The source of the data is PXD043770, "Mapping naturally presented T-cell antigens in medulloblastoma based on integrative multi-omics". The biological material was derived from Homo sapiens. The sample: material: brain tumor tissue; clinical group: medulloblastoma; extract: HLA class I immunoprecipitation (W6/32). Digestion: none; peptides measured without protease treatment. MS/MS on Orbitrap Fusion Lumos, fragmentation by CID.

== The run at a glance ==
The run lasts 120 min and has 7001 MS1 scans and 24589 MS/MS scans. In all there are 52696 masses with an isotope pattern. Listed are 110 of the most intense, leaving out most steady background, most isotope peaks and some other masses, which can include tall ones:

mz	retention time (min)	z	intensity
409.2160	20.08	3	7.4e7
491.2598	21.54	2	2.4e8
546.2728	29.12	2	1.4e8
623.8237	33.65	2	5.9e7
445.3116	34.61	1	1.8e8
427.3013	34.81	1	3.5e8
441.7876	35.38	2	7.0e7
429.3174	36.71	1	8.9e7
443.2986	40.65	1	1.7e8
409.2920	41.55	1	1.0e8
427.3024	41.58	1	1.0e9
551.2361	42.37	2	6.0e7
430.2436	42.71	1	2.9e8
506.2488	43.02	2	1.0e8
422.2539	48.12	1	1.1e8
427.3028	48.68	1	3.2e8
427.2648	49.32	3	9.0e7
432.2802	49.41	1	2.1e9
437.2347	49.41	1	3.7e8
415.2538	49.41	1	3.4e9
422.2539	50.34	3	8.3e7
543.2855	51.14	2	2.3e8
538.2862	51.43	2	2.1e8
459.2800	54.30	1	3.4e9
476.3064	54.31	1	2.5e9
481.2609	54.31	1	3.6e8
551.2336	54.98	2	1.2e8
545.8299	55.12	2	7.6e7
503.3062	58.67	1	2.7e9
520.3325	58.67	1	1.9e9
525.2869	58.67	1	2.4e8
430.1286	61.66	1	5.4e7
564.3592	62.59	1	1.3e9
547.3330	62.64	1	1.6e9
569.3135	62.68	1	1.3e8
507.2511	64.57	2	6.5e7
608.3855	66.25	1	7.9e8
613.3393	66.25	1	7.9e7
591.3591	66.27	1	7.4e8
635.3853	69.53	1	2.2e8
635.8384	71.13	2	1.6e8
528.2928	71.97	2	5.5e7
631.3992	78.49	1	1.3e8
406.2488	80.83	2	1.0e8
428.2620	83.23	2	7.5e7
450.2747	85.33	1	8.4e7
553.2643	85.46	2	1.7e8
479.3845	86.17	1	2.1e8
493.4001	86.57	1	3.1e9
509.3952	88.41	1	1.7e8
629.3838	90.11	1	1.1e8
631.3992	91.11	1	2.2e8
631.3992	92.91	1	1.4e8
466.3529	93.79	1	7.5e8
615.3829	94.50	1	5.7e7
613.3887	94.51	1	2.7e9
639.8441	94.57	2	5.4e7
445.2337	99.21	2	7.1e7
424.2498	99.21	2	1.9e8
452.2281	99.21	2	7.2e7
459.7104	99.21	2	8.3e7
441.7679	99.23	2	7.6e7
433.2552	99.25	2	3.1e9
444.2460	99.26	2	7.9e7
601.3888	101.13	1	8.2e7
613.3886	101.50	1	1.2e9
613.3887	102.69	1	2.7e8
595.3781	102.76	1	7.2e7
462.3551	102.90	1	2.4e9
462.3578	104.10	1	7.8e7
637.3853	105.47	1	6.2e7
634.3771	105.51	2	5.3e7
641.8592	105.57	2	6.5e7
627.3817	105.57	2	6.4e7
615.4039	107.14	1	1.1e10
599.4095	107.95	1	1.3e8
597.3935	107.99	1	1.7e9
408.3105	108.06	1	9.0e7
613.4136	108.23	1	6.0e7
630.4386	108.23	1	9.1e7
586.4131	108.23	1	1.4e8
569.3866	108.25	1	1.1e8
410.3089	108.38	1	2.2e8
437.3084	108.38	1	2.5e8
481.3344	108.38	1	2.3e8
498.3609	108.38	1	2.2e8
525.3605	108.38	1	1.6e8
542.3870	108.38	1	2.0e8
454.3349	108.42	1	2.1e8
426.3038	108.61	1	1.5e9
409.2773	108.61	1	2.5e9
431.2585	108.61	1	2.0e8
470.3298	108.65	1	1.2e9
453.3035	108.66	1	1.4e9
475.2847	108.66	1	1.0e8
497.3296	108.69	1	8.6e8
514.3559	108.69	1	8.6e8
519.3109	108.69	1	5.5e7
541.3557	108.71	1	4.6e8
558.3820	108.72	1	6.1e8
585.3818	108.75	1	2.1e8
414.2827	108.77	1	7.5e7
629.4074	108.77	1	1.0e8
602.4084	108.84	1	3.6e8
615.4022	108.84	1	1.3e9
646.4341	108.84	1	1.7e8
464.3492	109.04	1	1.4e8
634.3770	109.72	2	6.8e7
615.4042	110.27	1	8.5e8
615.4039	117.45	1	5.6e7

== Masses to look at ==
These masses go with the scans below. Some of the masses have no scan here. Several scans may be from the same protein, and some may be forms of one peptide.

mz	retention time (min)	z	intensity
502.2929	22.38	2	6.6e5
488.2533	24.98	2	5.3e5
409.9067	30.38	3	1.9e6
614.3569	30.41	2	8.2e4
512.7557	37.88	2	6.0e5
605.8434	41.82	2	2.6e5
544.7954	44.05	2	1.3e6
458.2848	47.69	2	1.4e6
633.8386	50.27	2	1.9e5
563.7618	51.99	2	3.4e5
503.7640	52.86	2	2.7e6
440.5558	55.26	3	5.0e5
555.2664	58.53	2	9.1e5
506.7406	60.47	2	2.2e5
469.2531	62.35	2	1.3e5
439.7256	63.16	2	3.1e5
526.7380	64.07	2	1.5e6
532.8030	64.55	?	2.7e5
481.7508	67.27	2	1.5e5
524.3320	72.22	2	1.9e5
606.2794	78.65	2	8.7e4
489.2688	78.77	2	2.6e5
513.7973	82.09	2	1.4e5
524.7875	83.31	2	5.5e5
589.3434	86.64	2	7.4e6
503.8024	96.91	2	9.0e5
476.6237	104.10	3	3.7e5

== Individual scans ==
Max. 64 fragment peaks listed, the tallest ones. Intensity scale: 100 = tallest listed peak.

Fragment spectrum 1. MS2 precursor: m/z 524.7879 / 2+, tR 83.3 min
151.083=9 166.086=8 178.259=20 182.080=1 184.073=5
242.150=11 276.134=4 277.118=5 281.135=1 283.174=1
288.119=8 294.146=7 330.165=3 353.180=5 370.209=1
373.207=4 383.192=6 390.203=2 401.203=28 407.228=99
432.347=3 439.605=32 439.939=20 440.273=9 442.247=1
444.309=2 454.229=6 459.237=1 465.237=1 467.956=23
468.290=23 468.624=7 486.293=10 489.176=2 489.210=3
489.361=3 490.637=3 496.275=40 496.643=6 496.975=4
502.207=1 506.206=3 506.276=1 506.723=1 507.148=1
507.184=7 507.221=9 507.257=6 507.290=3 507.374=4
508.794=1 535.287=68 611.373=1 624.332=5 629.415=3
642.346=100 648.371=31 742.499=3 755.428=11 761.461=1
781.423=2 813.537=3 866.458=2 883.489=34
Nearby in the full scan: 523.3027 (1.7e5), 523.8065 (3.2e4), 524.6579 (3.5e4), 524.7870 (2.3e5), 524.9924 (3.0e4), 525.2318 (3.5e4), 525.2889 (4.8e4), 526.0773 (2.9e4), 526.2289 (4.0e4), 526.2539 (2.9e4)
Assignment: SEALLQLQF (prob. 99%)
Source protein: Transcription factor p65 (RELA, Q04206)
Fragment ions:
166.086  y1
294.146  y2
407.228  y3
535.287  y4
648.371  y5
761.461  y6
288.119  b3
401.203  b4
642.346  b6
755.428  b7
883.489  b8
276.134  y2-H2O
277.118  y2-NH3
390.203  y3-NH3
383.192  b4-H2O
496.275  b5-H2O
624.332  b6-H2O
866.458  b8-NH3
373.207  a4
242.150  internal LQ
370.209  internal QLQ

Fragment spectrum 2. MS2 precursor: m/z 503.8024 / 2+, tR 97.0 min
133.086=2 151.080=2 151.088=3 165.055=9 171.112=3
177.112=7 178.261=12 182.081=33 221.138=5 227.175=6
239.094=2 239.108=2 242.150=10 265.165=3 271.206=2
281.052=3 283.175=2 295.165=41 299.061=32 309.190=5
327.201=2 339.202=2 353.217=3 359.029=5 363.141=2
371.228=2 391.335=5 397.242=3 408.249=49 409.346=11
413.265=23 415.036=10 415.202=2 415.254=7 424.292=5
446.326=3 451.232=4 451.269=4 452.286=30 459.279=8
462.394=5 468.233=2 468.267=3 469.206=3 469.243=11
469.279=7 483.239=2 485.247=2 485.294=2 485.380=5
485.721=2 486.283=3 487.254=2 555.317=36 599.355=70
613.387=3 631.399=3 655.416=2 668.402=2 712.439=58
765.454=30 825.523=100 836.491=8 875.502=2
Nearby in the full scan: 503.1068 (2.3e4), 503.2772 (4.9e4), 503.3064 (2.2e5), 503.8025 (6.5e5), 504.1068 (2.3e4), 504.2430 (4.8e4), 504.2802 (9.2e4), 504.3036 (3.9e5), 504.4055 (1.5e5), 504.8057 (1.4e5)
Assignment: GIAPIFILY (prob. 99%)
Source protein: Lysosomal proton-coupled steroid conjugate and bile acid symporter SLC46A3 (SLC46A3, Q7Z3Q1)
Fragment ions:
182.081  y1
295.165  y2
408.249  y3
555.317  y4
668.402  y5
765.454  y6
836.491  y7
171.112  b2
242.150  b3
339.202  b4
452.286  b5
599.355  b6
712.439  b7
825.523  b8
424.292  a5
227.175  internal IL

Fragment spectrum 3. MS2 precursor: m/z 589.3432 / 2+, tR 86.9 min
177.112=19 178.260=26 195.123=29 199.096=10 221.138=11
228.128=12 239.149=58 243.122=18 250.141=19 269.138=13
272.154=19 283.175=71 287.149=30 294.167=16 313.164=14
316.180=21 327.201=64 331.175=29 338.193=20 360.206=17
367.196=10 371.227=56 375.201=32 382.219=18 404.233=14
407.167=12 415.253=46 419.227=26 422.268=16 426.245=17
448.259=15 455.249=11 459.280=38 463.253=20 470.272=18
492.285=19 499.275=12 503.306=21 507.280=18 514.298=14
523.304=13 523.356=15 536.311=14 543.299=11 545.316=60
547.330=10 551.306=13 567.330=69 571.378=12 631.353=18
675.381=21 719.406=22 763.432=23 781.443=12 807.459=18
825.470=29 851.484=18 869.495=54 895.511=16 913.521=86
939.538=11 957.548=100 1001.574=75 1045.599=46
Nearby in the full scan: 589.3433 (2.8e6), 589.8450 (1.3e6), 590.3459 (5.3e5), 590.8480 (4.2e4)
Assignment: no reliable match

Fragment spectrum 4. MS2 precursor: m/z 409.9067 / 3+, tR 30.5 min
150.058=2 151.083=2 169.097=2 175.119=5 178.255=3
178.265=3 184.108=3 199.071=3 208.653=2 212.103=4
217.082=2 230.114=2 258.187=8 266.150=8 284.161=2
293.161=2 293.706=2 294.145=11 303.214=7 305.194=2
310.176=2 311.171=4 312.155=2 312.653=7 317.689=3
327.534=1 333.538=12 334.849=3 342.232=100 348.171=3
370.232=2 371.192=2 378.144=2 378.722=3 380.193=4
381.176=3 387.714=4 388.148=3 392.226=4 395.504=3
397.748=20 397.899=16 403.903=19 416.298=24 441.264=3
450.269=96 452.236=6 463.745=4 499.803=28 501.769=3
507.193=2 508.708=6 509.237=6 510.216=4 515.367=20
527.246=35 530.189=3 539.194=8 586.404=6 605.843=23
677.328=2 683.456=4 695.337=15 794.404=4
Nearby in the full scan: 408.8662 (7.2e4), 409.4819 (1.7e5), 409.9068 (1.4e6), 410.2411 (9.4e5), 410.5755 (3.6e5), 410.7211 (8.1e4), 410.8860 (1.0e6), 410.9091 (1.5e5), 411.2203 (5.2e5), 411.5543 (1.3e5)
Assignment: QTVSEPAVIKR (prob. 99%)
Source protein: HBS1-like protein (HBS1L, Q9Y450)
Fragment ions:
175.119  y1
303.214  y2
416.298  y3
208.653  y3++
515.367  y4
258.187  y4++
586.404  y5
293.706  y5++
683.456  y6
342.232  y6++
450.269  y8++
499.803  y9++
333.538  y9+++
230.114  b2
397.748  y7-H2O++
441.264  y8-H2O++
212.103  b2-H2O
311.171  b3-H2O
312.155  b3-NH3
527.246  b5-H2O
695.337  b7-H2O
794.404  b8-H2O
403.903  prec-H2O+++
169.097  internal PA
199.071  internal SE-H2O
217.082  internal SE

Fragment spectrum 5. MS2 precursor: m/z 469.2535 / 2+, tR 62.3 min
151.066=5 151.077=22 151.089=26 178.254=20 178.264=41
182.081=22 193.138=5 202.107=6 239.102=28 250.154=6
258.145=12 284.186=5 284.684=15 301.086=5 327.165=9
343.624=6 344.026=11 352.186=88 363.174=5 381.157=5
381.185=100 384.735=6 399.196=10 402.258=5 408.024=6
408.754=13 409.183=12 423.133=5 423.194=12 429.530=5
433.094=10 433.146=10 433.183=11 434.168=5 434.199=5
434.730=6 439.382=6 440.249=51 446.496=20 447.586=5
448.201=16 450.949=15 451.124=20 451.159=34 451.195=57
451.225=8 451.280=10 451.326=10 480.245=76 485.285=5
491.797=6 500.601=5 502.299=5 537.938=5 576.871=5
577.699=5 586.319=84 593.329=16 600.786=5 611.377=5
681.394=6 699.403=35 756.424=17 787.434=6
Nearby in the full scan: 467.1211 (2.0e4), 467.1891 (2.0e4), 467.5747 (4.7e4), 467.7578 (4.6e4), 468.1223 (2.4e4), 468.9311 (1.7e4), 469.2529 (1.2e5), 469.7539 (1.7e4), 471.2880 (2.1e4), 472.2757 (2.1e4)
Assignment: GVTSLQLGY (prob. 99%)
Source protein: POZ-, AT hook-, and zinc finger-containing protein 1 (PATZ1, Q9HBE1)
Fragment ions:
182.081  y1
239.102  y2
352.186  y3
480.245  y4
593.329  y5
258.145  b3
586.319  b6
699.403  b7
756.424  b8
327.165  b4-H2O
440.249  b5-H2O
681.394  b7-H2O

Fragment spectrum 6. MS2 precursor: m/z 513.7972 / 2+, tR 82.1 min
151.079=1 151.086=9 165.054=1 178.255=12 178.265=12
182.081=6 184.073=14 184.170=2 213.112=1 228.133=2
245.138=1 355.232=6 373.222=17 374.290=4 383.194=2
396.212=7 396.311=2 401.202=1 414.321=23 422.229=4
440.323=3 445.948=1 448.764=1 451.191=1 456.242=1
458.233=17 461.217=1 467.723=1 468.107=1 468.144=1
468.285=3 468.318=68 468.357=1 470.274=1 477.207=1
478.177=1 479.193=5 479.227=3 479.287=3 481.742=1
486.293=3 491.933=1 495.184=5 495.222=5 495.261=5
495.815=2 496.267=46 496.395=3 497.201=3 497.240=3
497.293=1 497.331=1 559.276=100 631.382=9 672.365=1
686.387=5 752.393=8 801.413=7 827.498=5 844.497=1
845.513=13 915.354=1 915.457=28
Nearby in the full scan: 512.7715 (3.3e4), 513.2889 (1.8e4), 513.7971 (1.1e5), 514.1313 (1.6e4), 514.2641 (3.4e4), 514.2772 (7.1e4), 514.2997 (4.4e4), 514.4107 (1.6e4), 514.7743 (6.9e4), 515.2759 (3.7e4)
Assignment: AVLAIYTIY (prob. 99%)
Source protein: Coatomer subunit beta (COPB1, P53618)
Fragment ions:
182.081  y1
396.212  y3
559.276  y4
672.365  y5
355.232  b4
468.318  b5
631.382  b6
845.513  b8
827.498  b8-H2O
440.323  a5

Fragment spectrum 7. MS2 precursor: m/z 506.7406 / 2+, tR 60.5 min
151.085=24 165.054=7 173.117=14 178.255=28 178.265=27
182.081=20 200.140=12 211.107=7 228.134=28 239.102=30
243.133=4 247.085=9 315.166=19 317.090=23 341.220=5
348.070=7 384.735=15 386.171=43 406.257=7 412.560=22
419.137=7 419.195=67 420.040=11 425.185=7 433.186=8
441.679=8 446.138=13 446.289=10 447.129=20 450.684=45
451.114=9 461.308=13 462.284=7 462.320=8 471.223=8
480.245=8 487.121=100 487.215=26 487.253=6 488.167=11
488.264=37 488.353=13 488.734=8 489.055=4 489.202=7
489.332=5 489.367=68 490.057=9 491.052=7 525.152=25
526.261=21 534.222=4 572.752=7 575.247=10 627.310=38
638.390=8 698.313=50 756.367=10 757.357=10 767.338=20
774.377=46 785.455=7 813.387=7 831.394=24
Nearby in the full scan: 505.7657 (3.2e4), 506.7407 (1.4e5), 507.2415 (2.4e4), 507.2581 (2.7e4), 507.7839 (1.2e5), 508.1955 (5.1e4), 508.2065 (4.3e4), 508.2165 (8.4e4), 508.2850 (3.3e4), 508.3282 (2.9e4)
Assignment: NLSPNTFGY (prob. 99%)
Source protein: Rap1 GTPase-activating protein 2 (RAP1GAP2, Q684P5)
Fragment ions:
182.081  y1
239.102  y2
386.171  y3
487.215  y4
698.313  y6
228.134  b2
315.166  b3
526.261  b5
627.310  b6
774.377  b7
831.394  b8
767.338  y7-H2O
211.107  b2-NH3
756.367  b7-H2O
757.357  b7-NH3
813.387  b8-H2O
200.140  a2

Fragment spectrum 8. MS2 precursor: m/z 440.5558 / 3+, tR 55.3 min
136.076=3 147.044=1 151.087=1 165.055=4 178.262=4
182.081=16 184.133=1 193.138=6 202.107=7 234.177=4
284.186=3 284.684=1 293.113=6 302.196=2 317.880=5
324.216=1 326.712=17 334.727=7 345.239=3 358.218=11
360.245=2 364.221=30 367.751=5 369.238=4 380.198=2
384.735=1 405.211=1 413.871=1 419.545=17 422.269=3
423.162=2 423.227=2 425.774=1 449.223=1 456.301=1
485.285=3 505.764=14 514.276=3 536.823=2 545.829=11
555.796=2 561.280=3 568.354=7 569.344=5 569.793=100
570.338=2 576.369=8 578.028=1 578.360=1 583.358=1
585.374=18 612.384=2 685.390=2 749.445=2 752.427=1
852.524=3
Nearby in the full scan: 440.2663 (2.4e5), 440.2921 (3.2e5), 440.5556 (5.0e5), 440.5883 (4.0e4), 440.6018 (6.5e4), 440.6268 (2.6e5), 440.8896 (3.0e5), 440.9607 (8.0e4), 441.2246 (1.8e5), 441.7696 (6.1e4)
Assignment: TFFHHINLQY (prob. 80%)
Source protein: MOB kinase activator 2 (MOB2, Q70IA6), if the peptide is right
Fragment ions:
182.081  y1
423.227  y3
449.223  b7++
505.764  b8++
569.793  b9++
293.113  y2-NH3
405.211  y3-H2O
561.280  b9-NH3++
136.076  Y immonium

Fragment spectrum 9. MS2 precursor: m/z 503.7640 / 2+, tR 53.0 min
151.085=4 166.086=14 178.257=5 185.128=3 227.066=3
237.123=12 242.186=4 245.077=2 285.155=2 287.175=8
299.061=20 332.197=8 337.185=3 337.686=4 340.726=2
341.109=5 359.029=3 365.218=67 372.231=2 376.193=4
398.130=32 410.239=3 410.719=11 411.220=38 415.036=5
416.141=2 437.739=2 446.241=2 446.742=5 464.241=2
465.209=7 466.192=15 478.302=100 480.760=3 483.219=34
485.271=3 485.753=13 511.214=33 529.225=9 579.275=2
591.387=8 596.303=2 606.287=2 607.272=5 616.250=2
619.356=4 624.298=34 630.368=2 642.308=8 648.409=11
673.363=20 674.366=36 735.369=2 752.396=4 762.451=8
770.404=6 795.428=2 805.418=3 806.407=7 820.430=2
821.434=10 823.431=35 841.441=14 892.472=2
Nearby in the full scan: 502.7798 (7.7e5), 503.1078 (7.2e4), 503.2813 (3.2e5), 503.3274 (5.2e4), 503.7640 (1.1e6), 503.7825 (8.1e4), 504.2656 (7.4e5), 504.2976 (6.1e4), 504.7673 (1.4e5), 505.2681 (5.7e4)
Assignment: EDNGIIKAF (prob. 99%)
Source protein: Large ribosomal subunit protein uL4 (RPL4, P36578)
Fragment ions:
166.086  y1
237.123  y2
365.218  y3
478.302  y4
591.387  y5
648.409  y6
762.451  y7
245.077  b2
416.141  b4
529.225  b5
642.308  b6
770.404  b7
841.441  b8
227.066  b2-H2O
341.109  b3-H2O
398.130  b4-H2O
511.214  b5-H2O
624.298  b6-H2O
752.396  b7-H2O
823.431  b8-H2O
242.186  internal IK
285.155  internal NGI
Probably co-isolated: IAFPSIGSGR, charge 2, m/z 502.78; its peaks: b2 185.128, b3 332.197, y4 376.193, y7 673.363, y8 820.430

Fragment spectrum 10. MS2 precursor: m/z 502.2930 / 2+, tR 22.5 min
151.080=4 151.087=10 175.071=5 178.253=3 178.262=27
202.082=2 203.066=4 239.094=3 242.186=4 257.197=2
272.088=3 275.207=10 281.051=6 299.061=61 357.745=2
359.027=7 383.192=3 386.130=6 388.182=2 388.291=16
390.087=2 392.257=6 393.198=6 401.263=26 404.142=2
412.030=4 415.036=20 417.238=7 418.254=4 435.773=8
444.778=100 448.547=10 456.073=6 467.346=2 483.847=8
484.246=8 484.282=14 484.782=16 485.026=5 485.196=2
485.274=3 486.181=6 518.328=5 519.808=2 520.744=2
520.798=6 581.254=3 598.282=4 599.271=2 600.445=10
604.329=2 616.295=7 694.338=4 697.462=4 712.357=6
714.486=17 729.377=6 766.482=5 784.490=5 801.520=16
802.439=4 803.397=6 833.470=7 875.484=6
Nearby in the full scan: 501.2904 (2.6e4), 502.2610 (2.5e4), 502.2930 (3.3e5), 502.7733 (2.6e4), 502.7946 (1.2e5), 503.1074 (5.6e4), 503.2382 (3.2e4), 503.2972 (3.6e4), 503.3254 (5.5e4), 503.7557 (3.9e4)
Assignment: DSSNVILKK (prob. 99%)
Source protein: Bone morphogenetic protein 5 (BMP5, P22003) (or a close relative)
Fragment ions:
275.207  y2
388.291  y3
600.445  y5
714.486  y6
357.745  y6++
801.520  y7
401.263  y7++
444.778  y8++
203.066  b2
404.142  b4
616.295  b6
729.377  b7
257.197  y2-H2O
697.462  y6-NH3
784.490  y7-NH3
392.257  y7-H2O++
435.773  y8-H2O++
272.088  b3-H2O
386.130  b4-H2O
485.196  b5-H2O
486.181  b5-NH3
598.282  b6-H2O
599.271  b6-NH3
712.357  b7-NH3
175.071  a2
202.082  internal SN
242.186  internal LK
388.182  internal SSNV

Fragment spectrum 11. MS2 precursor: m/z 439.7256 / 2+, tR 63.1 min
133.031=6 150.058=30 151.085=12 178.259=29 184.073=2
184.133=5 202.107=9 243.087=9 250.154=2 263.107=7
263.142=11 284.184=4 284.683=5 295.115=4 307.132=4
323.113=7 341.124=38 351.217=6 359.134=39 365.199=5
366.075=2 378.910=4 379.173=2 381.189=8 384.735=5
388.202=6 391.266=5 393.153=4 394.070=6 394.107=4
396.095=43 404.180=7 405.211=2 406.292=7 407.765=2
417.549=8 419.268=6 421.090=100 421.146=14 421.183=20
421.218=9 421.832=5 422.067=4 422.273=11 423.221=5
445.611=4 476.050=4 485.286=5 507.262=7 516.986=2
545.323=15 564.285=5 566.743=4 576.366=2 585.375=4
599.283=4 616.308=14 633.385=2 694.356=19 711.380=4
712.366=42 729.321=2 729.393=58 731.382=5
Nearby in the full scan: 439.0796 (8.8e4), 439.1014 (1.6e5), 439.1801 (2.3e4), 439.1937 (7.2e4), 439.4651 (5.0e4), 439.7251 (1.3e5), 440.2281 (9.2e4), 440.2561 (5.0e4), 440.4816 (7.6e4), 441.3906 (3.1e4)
Assignment: VTNGPFIM (prob. 99%)
Source protein: Polypyrimidine tract-binding protein 1 (PTBP1, P26599)
Fragment ions:
150.058  y1
263.142  y2
507.262  y4
564.285  y5
616.308  b6
729.393  b7
599.283  b6-NH3
711.380  b7-H2O
712.366  b7-NH3

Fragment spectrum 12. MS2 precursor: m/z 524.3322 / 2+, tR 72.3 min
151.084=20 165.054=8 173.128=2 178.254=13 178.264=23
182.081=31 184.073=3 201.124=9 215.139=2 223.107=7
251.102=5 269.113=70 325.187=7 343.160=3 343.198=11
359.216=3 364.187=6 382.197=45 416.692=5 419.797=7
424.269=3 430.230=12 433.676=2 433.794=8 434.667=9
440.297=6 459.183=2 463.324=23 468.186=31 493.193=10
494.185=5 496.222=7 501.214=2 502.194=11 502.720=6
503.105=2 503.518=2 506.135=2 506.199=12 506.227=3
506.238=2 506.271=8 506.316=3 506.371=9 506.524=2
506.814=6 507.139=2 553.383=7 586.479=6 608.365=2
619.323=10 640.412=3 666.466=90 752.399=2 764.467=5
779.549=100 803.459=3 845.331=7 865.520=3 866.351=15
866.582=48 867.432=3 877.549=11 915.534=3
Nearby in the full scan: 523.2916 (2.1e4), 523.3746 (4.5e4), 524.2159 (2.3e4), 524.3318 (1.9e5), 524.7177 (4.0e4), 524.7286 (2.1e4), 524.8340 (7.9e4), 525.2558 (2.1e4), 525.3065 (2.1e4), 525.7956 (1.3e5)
Assignment: VALRLLLSY (prob. 99%)
Source protein: Palmitoyl thioesterase CPT1C (CPT1C, Q8TCG5)
Fragment ions:
182.081  y1
269.113  y2
382.197  y3
608.365  y5
764.467  y6
877.549  y7
440.297  b4
553.383  b5
666.466  b6
779.549  b7
866.582  b8
433.794  b8++
251.102  y2-H2O
364.187  y3-H2O
173.128  internal LS-CO
201.124  internal LS

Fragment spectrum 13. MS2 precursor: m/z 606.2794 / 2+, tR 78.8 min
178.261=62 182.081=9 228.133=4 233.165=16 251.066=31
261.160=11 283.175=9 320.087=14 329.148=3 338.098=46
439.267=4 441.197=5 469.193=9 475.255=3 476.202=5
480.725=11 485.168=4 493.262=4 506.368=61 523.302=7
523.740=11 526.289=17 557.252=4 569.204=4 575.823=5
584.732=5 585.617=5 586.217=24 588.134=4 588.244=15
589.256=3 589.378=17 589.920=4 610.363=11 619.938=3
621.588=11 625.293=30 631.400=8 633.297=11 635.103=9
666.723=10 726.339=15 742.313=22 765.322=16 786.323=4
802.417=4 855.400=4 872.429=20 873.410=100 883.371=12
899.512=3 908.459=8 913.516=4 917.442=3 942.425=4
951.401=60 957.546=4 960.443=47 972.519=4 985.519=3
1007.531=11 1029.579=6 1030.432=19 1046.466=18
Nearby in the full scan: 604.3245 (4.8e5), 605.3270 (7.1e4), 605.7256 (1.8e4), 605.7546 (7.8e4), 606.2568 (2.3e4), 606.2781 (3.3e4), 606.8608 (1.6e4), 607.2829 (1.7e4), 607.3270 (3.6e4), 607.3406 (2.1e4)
Assignment: IFWGEHFEF (prob. 99%)
Source protein: Ras GTPase-activating protein nGAP (RASAL2, Q9UJF2)
Fragment ions:
765.322  y6
951.401  y7
476.202  y7++
261.160  b2
633.297  b5
917.442  b7
1046.466  b8
523.740  b8++
233.165  a2

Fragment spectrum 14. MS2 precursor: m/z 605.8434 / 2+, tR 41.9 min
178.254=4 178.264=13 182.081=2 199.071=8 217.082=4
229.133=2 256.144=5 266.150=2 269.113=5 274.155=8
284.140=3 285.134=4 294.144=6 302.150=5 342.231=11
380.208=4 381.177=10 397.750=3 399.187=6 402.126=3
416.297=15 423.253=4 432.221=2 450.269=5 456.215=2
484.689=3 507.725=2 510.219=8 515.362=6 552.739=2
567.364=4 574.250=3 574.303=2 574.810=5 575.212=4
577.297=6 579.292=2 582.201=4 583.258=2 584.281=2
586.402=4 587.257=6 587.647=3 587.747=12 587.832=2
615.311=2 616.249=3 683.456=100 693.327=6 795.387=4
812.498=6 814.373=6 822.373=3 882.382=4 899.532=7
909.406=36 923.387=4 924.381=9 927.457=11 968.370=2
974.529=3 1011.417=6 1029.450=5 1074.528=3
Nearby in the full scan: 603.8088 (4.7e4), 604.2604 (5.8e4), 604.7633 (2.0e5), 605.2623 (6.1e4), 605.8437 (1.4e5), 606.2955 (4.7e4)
Compared with scan 4, this peptide measures about 17.03 Da lighter. The peaks in common include scan 4's y3, y4, y5, y6, y6++ and y8++.
Assignment: (pyro)-QTVSEPAVIKR (prob. 99%)
Source protein: HBS1-like protein (HBS1L, Q9Y450)
Fragment ions:
416.297  y3
515.362  y4
586.402  y5
683.456  y6
342.231  y6++
812.498  y7
899.532  y8
450.269  y8++
399.187  b4
795.387  b8
397.750  y7-H2O++
294.144  b3-H2O
381.177  b4-H2O
510.219  b5-H2O
199.071  internal SE-H2O
217.082  internal SE

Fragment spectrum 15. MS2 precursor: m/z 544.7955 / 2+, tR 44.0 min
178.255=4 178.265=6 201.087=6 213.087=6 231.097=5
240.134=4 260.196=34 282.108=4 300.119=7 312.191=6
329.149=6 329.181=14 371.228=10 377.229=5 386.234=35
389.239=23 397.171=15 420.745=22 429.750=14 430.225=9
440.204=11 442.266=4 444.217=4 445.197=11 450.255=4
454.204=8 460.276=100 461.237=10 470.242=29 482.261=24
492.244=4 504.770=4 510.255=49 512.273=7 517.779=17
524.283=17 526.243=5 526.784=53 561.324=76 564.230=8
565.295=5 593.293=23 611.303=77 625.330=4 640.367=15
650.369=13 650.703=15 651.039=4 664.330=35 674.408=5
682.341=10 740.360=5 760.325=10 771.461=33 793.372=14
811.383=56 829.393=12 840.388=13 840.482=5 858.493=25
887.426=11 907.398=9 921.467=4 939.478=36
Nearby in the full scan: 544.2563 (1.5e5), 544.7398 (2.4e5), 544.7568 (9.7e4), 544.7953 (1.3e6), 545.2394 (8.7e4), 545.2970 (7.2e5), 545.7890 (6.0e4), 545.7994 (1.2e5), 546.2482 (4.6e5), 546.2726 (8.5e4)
Assignment: ETSPLTAEKL (prob. 99%)
Source protein: G1/S-specific cyclin-D2 (CCND2, P30279)
Fragment ions:
260.196  y2
389.239  y3
460.276  y4
561.324  y5
674.408  y6
771.461  y7
386.234  y7++
858.493  y8
429.750  y8++
231.097  b2
829.393  b8
371.228  y3-H2O
442.266  y4-H2O
377.229  y7-H2O++
840.482  y8-H2O
420.745  y8-H2O++
213.087  b2-H2O
300.119  b3-H2O
397.171  b4-H2O
510.255  b5-H2O
611.303  b6-H2O
682.341  b7-H2O
811.383  b8-H2O
939.478  b9-H2O
470.242  b9-H2O++
201.087  internal AE
312.191  internal PLT
329.181  internal AEK
512.273  internal PLTAE
640.367  internal PLTAEK

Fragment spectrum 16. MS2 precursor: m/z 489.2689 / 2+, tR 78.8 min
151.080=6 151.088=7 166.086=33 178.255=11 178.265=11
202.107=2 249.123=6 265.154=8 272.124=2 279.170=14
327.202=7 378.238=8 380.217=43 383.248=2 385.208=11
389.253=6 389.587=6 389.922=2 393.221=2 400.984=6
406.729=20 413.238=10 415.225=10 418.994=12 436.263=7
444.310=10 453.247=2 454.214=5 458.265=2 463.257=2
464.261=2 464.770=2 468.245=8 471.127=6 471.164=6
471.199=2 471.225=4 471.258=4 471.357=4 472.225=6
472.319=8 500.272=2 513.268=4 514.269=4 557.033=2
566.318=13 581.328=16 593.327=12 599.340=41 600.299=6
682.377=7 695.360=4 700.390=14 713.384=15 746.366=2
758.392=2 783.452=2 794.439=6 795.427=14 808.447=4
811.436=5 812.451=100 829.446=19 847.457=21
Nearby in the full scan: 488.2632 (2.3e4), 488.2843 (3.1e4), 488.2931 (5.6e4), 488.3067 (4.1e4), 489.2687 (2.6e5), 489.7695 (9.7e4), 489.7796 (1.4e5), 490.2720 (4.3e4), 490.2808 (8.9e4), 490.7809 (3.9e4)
Assignment: AEALTNLVF (prob. 99%)
Source protein: Phosphoribosylformylglycinamidine synthase (PFAS, O15067)
Fragment ions:
166.086  y1
265.154  y2
378.238  y3
593.327  y5
272.124  b3
385.208  b4
600.299  b6
713.384  b7
812.451  b8
468.245  b5-H2O
794.439  b8-H2O
795.427  b8-NH3
327.202  internal NLV
Probably co-isolated: AVIESVTFL, charge 2, m/z 489.78; its peaks: y2 279.170, y3 380.217, b4 413.238, b5 500.272, y5 566.318, b6 599.340, y6 695.360, b7 700.390, y7 808.447, b8 847.457

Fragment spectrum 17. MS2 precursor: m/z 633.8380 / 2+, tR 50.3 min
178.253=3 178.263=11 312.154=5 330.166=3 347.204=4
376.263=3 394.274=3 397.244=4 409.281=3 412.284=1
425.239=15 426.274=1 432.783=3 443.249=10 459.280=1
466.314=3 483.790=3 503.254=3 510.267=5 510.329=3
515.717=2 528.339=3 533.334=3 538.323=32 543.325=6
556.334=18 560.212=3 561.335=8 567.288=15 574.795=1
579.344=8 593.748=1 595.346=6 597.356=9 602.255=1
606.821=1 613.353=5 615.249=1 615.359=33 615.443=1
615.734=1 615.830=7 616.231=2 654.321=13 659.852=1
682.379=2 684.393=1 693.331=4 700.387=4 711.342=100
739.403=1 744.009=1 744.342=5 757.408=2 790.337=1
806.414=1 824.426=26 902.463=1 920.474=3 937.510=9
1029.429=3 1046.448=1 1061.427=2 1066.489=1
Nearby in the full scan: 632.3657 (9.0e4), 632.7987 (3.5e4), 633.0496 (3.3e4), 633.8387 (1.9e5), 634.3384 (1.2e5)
Assignment: ESILIGSGYTAR (prob. 99%)
Source protein: Transformation/transcription domain-associated protein (TRRAP, Q9Y4A5)
Fragment ions:
347.204  y3
510.267  y4
567.288  y5
654.321  y6
711.342  y7
824.426  y8
937.510  y9
330.166  b3
443.249  b4
556.334  b5
613.353  b6
700.387  b7
757.408  b8
920.474  b9
693.331  y7-H2O
806.414  y8-H2O
312.154  b3-H2O
425.239  b4-H2O
538.323  b5-H2O
595.346  b6-H2O
682.379  b7-H2O
739.403  b8-H2O
902.463  b9-H2O
528.339  a5

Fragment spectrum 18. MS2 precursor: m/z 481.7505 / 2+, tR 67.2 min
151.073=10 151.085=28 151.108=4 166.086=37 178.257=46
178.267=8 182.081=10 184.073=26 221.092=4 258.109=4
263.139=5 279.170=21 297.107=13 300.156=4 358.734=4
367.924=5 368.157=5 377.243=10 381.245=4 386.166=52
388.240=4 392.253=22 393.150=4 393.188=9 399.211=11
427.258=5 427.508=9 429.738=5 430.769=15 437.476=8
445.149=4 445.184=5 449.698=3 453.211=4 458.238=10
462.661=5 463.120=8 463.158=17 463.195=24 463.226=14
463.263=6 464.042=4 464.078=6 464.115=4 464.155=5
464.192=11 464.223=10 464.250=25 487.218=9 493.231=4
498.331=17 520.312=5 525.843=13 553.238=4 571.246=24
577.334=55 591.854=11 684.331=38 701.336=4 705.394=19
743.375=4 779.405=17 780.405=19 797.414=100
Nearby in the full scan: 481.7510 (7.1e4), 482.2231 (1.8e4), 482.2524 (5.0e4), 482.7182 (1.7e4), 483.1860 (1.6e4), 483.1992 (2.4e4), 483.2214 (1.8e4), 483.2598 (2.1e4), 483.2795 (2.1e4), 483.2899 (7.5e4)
Assignment: GEAGAGQLLF (prob. 99%)
Source protein: WD repeat domain phosphoinositide-interacting protein 2 (WIPI2, Q9Y4P8)
Fragment ions:
166.086  y1
279.170  y2
392.253  y3
520.312  y4
577.334  y5
705.394  y7
258.109  b3
386.166  b5
571.246  b7
684.331  b8
797.414  b9
368.157  b5-H2O
553.238  b7-H2O
779.405  b9-H2O

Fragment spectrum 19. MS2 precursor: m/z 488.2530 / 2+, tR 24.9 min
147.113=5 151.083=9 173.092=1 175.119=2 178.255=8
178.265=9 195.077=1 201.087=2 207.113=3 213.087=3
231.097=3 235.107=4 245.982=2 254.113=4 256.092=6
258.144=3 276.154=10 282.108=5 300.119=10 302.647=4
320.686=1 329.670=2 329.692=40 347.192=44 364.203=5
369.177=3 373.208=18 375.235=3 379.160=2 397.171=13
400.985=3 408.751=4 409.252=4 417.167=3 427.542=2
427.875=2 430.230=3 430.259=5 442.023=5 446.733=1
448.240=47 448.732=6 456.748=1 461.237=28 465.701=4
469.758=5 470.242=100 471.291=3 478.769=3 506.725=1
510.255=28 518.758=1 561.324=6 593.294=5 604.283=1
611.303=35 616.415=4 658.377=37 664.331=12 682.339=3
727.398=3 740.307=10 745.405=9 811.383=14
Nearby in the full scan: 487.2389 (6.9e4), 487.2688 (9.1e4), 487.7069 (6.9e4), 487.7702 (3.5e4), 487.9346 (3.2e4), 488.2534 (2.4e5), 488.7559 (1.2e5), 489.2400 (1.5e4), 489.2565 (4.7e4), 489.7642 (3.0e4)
Compared with scan 15, this peptide measures about 113.08 Da lighter. The peaks in common include that scan's b2. Shifted by that mass: that scan's y2 to 147.113 (y1 here), y3 to 276.154 (y2 here), y4 to 347.192 (y3 here), y5 to 448.240 (y4 here), y6 to 561.324 (y5 here).
Assignment: ETSPLTAEK (prob. 99%)
Source protein: G1/S-specific cyclin-D2 (CCND2, P30279)
Fragment ions:
147.113  y1
276.154  y2
347.192  y3
448.240  y4
561.324  y5
658.377  y6
329.692  y6++
745.405  y7
373.208  y7++
231.097  b2
258.144  y2-H2O
430.230  y4-H2O
320.686  y6-H2O++
727.398  y7-H2O
364.203  y7-H2O++
213.087  b2-H2O
300.119  b3-H2O
397.171  b4-H2O
510.255  b5-H2O
611.303  b6-H2O
682.339  b7-H2O
811.383  b8-H2O
173.092  internal TA
201.087  internal AE

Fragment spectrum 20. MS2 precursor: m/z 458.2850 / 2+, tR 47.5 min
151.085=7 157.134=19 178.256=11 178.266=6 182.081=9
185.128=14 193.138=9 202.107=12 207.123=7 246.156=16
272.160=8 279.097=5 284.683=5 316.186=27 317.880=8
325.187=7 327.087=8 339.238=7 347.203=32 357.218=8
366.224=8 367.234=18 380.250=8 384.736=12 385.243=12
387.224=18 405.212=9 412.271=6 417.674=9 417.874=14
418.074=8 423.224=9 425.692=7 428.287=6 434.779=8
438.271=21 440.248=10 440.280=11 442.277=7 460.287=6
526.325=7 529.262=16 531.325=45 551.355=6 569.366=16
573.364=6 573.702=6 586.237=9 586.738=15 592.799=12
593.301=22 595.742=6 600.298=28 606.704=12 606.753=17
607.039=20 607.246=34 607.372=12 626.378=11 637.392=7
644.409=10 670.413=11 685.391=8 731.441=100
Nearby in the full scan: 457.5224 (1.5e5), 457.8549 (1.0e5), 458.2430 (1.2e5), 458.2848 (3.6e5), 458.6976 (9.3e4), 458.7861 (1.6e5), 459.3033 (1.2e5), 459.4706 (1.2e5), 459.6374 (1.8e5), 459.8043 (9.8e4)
Assignment: ALSLIATAR (prob. 98%)
Source protein: WD repeat-containing protein 7 (WDR7, Q9Y4E6)
Fragment ions:
246.156  y2
347.203  y3
531.325  y5
644.409  y6
731.441  y7
366.224  y7++
185.128  b2
272.160  b3
385.243  b4
569.366  b6
670.413  b7
357.218  y7-H2O++
367.234  b4-H2O
551.355  b6-H2O
157.134  a2

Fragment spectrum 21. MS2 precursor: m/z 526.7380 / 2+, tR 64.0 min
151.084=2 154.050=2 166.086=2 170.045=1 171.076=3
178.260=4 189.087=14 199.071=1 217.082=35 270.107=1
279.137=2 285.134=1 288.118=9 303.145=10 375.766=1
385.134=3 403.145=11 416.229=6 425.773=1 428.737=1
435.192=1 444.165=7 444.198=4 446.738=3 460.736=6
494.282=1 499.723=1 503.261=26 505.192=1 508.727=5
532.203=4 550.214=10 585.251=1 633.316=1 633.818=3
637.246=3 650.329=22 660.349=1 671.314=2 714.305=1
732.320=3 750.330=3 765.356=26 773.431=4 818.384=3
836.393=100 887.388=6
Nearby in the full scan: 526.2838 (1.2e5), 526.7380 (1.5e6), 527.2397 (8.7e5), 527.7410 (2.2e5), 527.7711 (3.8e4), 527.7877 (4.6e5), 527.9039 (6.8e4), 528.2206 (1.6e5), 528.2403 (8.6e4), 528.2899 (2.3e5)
Assignment: SEADFSIHF (prob. 99%)
Source protein: Centrosomal protein of 170 kDa (CEP170, Q5SW79) (or a close relative)
Fragment ions:
166.086  y1
303.145  y2
416.229  y3
503.261  y4
650.329  y5
765.356  y6
836.393  y7
217.082  b2
288.118  b3
403.145  b4
550.214  b5
637.246  b6
750.330  b7
887.388  b8
444.198  b8++
285.134  y2-H2O
818.384  y7-H2O
199.071  b2-H2O
270.107  b3-H2O
385.134  b4-H2O
532.203  b5-H2O
732.320  b7-H2O
435.192  b8-H2O++
189.087  a2

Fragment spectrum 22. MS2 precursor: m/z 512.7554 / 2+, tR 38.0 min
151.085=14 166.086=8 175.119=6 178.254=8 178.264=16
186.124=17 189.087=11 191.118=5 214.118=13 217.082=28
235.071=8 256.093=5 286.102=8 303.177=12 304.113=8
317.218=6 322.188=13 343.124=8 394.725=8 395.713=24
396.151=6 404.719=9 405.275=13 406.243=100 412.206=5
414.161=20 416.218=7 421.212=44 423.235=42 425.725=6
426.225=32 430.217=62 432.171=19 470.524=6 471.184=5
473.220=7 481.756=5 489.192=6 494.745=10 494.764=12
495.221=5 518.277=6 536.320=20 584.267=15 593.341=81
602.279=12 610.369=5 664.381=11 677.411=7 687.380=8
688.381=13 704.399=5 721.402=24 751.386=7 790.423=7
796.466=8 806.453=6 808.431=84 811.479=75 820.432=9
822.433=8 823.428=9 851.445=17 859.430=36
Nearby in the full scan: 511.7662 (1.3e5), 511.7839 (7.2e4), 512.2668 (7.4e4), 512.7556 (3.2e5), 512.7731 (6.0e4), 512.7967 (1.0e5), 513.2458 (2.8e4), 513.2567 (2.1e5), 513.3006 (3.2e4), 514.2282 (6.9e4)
Assignment: SESGAGLTRF (prob. 99%)
Source protein: Melanoma-associated antigen D2 (MAGED2, Q9UNF1)
Fragment ions:
166.086  y1
322.188  y2
423.235  y3
536.320  y4
593.341  y5
664.381  y6
721.402  y7
808.431  y8
404.719  y8++
217.082  b2
304.113  b3
432.171  b5
489.192  b6
602.279  b7
859.430  b9
430.217  b9++
790.423  y8-H2O
395.713  y8-H2O++
286.102  b3-H2O
343.124  b4-H2O
414.161  b5-H2O
471.184  b6-H2O
584.267  b7-H2O
421.212  b9-H2O++
189.087  a2

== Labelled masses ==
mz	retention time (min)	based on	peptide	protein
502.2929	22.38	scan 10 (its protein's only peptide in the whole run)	DSSNVILKK	BMP5 (or a close relative) (rests on one peptide)
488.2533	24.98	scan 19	ETSPLTAEK	CCND2
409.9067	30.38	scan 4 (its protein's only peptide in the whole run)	QTVSEPAVIKR	HBS1L (rests on one peptide)
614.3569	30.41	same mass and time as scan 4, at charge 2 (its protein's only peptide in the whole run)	QTVSEPAVIKR	HBS1L (rests on one peptide)
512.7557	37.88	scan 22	SESGAGLTRF	MAGED2
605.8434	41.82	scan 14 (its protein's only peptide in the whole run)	(pyro)-QTVSEPAVIKR	HBS1L (rests on one peptide)
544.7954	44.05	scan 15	ETSPLTAEKL	CCND2
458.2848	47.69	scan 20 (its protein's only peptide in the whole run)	ALSLIATAR	WDR7 (rests on one peptide)
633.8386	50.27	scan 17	ESILIGSGYTAR	TRRAP
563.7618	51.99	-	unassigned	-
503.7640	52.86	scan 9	EDNGIIKAF	RPL4
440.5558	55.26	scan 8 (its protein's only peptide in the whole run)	TFFHHINLQY (uncertain)	MOB2, if the peptide is right (rests on one peptide)
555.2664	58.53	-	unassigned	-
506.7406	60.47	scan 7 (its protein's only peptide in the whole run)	NLSPNTFGY	RAP1GAP2 (rests on one peptide)
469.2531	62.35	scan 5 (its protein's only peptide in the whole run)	GVTSLQLGY	PATZ1 (rests on one peptide)
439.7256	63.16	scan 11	VTNGPFIM	PTBP1
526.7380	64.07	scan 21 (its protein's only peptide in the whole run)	SEADFSIHF	CEP170 (or a close relative) (rests on one peptide)
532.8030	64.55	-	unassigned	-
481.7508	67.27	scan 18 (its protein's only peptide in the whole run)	GEAGAGQLLF	WIPI2 (rests on one peptide)
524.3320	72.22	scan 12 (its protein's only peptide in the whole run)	VALRLLLSY	CPT1C (rests on one peptide)
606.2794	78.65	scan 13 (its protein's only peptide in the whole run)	IFWGEHFEF	RASAL2 (rests on one peptide)
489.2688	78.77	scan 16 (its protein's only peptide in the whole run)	AEALTNLVF	PFAS (rests on one peptide)
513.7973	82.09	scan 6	AVLAIYTIY	COPB1
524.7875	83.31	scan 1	SEALLQLQF	RELA
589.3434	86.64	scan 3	probably a PEG-type polymer or detergent, one of a series 44.026 Da apart in neutral mass	-
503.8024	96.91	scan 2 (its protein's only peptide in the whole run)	GIAPIFILY	SLC46A3 (rests on one peptide)
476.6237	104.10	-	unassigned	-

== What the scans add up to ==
- Scans 15 and 19: 2 peptides of G1/S-specific cyclin-D2 (CCND2, P30279). These scans cover residues 114-123 of its 289 residues.